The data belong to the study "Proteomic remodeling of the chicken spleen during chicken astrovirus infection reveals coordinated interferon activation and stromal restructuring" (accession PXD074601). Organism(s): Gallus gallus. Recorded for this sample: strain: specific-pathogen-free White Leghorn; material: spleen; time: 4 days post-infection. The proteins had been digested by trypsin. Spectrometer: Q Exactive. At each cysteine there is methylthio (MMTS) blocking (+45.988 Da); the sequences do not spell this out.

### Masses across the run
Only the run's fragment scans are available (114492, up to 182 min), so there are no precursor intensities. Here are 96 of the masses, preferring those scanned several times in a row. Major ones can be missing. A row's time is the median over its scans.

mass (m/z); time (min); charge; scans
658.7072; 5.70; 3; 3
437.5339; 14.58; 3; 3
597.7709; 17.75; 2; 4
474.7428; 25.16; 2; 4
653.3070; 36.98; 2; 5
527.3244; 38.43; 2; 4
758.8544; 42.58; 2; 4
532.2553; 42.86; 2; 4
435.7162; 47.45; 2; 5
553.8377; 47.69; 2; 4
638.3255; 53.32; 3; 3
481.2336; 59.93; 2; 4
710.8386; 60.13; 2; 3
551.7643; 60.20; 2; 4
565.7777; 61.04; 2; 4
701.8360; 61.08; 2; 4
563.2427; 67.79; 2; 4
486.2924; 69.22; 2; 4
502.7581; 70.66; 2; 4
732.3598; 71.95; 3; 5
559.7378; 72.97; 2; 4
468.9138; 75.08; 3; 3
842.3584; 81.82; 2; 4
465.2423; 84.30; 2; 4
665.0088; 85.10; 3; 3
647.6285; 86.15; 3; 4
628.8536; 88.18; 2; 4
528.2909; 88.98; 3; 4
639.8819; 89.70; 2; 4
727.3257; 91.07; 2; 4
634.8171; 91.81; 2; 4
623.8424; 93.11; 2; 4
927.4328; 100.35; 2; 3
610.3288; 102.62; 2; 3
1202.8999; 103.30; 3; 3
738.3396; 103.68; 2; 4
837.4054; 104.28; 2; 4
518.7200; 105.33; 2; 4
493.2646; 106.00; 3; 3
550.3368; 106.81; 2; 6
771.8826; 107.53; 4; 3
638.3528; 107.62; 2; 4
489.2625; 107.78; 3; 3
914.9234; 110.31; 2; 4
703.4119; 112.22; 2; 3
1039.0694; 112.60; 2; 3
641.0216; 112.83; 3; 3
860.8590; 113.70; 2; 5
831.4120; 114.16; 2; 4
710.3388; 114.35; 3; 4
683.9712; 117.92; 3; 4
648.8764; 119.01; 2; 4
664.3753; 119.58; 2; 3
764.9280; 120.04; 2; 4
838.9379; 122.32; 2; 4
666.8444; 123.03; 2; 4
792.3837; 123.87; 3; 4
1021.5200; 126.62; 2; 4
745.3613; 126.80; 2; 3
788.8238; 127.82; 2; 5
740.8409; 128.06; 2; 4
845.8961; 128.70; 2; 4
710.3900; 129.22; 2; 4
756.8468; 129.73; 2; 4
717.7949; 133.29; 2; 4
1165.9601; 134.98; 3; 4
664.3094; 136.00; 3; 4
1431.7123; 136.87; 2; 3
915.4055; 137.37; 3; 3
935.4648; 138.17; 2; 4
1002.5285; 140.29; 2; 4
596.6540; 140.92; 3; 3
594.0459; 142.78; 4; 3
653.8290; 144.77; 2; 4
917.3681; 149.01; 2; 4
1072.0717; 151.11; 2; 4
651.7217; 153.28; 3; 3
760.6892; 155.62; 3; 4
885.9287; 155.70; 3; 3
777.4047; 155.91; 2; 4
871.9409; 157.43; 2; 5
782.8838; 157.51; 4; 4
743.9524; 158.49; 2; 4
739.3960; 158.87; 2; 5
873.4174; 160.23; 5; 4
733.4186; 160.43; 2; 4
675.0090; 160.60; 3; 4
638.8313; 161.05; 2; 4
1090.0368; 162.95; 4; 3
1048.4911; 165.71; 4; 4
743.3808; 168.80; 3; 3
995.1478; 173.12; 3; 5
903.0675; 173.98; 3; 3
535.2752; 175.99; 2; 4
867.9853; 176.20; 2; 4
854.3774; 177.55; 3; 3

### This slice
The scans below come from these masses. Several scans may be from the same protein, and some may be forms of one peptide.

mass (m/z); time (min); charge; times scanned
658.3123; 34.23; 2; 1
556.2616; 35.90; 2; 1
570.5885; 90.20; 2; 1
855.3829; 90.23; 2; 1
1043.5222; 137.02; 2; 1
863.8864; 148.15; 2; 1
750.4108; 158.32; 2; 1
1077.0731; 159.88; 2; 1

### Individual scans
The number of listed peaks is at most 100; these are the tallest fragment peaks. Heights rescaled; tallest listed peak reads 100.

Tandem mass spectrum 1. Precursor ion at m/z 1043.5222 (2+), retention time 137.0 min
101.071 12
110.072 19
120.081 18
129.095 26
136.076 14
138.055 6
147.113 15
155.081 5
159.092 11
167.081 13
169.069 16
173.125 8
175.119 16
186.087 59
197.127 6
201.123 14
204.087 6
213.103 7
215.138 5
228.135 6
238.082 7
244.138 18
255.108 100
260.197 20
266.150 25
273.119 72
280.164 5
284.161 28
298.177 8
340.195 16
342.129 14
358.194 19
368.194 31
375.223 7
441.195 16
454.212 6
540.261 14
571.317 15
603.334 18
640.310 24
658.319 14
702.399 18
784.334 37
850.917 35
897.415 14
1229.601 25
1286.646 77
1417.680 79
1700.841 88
Assignments: 255.108 b3-H2O | 1700.841 y16 | 1417.680 y13 | 1286.646 y12 | 273.119 b3 | 186.087 b2 | 850.917 y16^2 | 368.194 b4-H2O | 284.161 int(PSV) | 266.150 int(PSV-H2O) | 260.197 y2 | 358.194 y3-NH3 | 702.399 y6 | 603.334 y5 | 441.195 int(VPED) | 147.113 y1 | 540.261 int(PEDVV) | 342.129 int(PED) | 201.123 int(SL) | 101.071 immonium Q | 298.177 int(SLP) | 375.223 y3 | 197.127 int(VP) | 280.164 int(SLP-H2O)
Plausible peptides:
1) GQSLPSVMGSVPEDVVEDIK (confidence 99%)

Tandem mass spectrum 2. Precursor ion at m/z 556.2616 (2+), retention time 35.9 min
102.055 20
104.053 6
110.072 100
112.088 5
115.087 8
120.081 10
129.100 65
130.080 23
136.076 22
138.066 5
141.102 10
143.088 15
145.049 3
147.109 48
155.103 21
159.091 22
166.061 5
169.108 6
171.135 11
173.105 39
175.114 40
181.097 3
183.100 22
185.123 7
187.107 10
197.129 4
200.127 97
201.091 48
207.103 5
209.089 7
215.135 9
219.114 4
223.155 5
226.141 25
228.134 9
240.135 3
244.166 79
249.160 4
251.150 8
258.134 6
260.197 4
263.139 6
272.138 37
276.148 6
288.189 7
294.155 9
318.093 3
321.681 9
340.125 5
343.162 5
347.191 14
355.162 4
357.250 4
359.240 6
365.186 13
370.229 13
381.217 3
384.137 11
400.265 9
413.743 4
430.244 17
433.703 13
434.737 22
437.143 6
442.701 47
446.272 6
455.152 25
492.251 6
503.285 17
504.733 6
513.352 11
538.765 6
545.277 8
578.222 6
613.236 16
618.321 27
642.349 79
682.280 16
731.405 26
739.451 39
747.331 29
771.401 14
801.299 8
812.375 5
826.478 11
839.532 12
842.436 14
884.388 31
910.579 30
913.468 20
Assignments: 110.072 immonium H | 244.166 y2 | 442.701 y7^2 | 884.388 y7 | 747.331 y6 | 455.152 int(HSDD) | 159.091 immonium W | 430.244 y3 | 682.280 b6 | 228.134 b2 | 545.277 y4 | 340.125 int(HSD) | 318.093 int(SDD)
Plausible peptides:
1) NIHSDDWPK (confidence 99%)

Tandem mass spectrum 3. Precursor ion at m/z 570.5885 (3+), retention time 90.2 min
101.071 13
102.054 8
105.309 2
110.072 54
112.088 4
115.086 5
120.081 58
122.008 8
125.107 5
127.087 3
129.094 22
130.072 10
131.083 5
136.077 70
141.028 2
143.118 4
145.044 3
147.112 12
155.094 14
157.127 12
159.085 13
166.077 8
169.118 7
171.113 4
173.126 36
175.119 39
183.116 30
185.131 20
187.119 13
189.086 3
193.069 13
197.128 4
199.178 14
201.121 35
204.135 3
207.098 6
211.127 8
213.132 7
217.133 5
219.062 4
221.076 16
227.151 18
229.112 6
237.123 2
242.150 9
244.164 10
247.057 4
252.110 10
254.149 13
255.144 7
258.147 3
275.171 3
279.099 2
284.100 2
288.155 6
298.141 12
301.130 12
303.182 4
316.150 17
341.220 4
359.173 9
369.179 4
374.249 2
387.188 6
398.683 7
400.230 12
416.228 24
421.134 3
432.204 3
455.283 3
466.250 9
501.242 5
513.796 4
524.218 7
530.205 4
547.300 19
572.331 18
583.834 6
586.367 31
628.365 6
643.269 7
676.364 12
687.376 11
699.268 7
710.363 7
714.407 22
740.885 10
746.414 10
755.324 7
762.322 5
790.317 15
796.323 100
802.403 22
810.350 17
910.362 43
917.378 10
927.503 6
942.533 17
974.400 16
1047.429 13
Assignments: 796.323 y7 | 136.077 immonium Y | 120.081 immonium F | 110.072 immonium H | 910.362 y8 | 175.119 y1 | 173.126 a2 | 201.121 b2 | 183.116 b2-H2O | 790.317 y14-NH3^2 | 1047.429 y9 | 254.149 b3-H2O | 301.130 int(YH) | 244.164 a3 | 252.110 int(HN) | 359.173 int(PGGF) | 699.268 y6 | 755.324 y13^2 | 524.218 y9^2 | 387.188 int(SALD) | 112.088 immonium R-NH3 | 421.134 y3-NH3 | 279.099 int(DY)
Plausible peptides:
1) LSALDYHNPGGFNCR (confidence 90%)

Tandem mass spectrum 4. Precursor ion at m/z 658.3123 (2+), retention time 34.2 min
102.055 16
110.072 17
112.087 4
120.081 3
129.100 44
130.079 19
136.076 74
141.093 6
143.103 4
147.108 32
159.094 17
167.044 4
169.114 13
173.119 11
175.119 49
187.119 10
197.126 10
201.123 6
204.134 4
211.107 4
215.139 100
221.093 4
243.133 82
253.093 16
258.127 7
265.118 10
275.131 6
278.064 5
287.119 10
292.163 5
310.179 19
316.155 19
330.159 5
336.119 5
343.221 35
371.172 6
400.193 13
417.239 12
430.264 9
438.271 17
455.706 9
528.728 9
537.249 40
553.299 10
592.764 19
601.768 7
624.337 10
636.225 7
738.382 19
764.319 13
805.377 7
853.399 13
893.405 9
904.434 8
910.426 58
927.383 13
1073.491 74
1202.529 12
Assignments: 215.139 a2 | 243.133 b2 | 136.076 immonium Y | 1073.491 y9 | 910.426 y8 | 537.249 y9^2 | 592.764 y10-H2O^2 | 738.382 y6 | 310.179 y2 | 438.271 y3 | 102.055 immonium E | 853.399 y7 | 1202.529 y10 | 624.337 y5 | 553.299 y4 | 893.405 y8-NH3 | 528.728 y9-NH3^2 | 601.768 y10^2 | 336.119 int(YGD) | 221.093 int(YG)
Plausible peptides:
1) LEYGDNADKYK (confidence 99%)

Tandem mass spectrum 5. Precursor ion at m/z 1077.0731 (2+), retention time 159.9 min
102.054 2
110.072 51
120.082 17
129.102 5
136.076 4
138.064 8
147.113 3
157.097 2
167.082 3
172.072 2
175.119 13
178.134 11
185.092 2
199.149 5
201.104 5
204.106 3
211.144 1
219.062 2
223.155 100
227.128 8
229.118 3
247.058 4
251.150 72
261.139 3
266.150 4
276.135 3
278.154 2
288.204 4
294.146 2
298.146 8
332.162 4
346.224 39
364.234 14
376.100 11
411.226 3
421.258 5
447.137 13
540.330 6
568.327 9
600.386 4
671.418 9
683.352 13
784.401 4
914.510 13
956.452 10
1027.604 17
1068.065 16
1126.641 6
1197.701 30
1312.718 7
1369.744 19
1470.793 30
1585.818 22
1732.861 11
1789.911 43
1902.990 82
Assignments: 223.155 a2 | 1902.990 y18 | 251.150 b2 | 110.072 immonium H | 1789.911 y17 | 346.224 b3-H2O | 1197.701 y11 | 1470.793 y14 | 1585.818 y15 | 1369.744 y13 | 120.082 immonium F | 1027.604 y9 | 1068.065 precursor-H2O^2 | 364.234 b3 | 914.510 y8 | 175.119 y1 | 683.352 b6 | 1732.861 y16 | 956.452 b9 | 671.418 y6 | 568.327 b5 | 1312.718 y12 | 1126.641 y10 | 540.330 a5 | 421.258 b4 | 288.204 y2 | 600.386 y5 | 784.401 b7 | 102.054 immonium E
Plausible peptides:
1) HILGFDTGDAVINEAAQILR (confidence 99%)

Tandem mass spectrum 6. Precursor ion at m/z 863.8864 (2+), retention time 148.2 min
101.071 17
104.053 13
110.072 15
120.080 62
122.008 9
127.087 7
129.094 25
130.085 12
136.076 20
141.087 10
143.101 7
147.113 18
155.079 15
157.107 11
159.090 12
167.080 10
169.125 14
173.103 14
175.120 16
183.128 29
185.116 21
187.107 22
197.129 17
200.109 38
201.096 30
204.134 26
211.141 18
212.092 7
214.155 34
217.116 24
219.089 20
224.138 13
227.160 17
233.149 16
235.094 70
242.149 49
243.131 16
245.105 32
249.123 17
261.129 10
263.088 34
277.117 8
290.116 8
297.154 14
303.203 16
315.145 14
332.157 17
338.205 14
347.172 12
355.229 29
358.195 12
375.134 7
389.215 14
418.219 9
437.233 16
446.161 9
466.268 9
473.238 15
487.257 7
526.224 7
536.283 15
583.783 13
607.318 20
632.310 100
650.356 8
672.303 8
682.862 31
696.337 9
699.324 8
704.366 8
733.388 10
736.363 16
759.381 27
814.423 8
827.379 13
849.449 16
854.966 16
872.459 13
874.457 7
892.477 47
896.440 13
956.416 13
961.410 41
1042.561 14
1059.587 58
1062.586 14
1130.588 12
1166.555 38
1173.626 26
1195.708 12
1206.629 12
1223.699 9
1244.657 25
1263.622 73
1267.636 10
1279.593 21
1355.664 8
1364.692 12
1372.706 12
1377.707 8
Assignments: 632.310 y11^2 | 1263.622 y11 | 235.094 a2 | 120.080 immonium F | 1166.555 y10 | 263.088 b2 | 204.134 y2 | 187.107 y2-NH3 | 147.113 y1 | 303.203 y3 | 583.783 y10^2 | 956.416 y8 | 104.053 immonium M | 827.379 y7 | 130.085 y1-NH3 | 122.008 a1 | 696.337 y6 | 699.324 int(PPLEMM)
Plausible peptides:
1) CLSNPPLEMMFDVGK (confidence 99%)

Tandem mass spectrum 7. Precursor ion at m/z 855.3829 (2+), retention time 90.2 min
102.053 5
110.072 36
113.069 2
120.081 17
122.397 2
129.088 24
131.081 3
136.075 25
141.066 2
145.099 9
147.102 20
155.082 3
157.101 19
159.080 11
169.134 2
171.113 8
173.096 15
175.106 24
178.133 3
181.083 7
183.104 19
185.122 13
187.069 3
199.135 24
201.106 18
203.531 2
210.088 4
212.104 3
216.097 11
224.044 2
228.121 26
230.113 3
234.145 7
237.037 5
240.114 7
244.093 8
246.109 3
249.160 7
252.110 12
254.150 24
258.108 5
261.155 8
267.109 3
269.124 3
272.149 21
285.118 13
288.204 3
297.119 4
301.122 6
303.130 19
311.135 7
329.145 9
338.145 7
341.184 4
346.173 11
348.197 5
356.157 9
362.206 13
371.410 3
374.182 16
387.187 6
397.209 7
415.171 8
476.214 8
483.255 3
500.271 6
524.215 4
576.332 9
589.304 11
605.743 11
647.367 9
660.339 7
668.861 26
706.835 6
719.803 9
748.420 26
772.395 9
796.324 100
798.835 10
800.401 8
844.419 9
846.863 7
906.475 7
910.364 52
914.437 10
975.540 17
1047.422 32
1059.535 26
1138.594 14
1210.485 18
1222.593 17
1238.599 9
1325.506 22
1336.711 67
Same neutral mass as scan 3, at another charge and at about the same time. Recurring here: scan 3's y7, y8, y9 and y9^2.
Assignments: 796.324 y7 | 910.364 y8 | 110.072 immonium H | 1047.422 y9 | 136.075 immonium Y | 254.150 b3-H2O | 1325.506 y11 | 1210.485 y10 | 120.081 immonium F | 605.743 y10^2 | 914.437 b8 | 798.835 y14^2 | 719.803 y12^2 | 772.395 a7 | 415.171 int(YHN) | 800.401 b7 | 846.863 precursor-NH3^2 | 387.187 int(SALD) | 500.271 b5 | 524.215 y9^2 | 269.124 int(NPG) | 212.104 int(PGG)
Plausible peptides:
1) LSALDYHNPGGFNCR (confidence 99%)

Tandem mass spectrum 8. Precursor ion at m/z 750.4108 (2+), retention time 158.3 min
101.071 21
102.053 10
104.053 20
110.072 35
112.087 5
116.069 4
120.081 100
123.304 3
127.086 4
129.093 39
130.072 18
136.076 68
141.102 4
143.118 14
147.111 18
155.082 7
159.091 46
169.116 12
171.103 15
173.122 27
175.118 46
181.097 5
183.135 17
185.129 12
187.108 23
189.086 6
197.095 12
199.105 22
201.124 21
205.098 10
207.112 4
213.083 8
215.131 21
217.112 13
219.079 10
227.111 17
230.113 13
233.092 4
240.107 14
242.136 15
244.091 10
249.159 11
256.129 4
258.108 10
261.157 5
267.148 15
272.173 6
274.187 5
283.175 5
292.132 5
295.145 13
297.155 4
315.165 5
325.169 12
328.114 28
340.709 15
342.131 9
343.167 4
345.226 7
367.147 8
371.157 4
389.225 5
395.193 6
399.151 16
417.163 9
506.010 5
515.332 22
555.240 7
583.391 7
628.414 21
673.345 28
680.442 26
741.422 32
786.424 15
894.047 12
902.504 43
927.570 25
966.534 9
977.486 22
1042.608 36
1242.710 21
Assignments: 159.091 immonium W | 175.118 y1 | 1042.608 y9 | 741.422 precursor-H2O^2 | 927.570 y8 | 515.332 y5 | 628.414 y6 | 1242.710 y11 | 101.071 a1 | 230.113 a2 | 258.108 b2 | 342.131 b3-NH3 | 345.226 y3 | 555.240 b5-H2O | 274.187 y2 | 112.087 immonium R-NH3
Plausible peptides:
1) QETVDWLLGLAVR (confidence 99%)

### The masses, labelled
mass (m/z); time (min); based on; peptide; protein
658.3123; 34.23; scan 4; LEYGDNADKYK; CLE7
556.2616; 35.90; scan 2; NIHSDDWPK; CLE7
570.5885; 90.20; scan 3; LSALDYHNPGGFNCR; CLE7
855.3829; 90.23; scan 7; LSALDYHNPGGFNCR; CLE7
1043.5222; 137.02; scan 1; GQSLPSVMGSVPEDVVEDIK; ACTR10
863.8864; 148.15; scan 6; CLSNPPLEMMFDVGK; ACTR10
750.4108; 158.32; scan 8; QETVDWLLGLAVR; CLE7
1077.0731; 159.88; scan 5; HILGFDTGDAVINEAAQILR; CLE7

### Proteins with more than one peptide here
- Scans 1 and 6: 2 peptides of Actin-related protein 10 (ACTR10, F1NG10). These scans cover residues 192-211 and 389-403 of its 417 residues.
- Scans 2, 3, 4, 5, 7 and 8: 5 peptides of RNA transcription, translation and transport factor protein (CLE7, Q90706). These scans cover residues 6-20, 50-58, 77-100 and 181-200 of its 239 residues.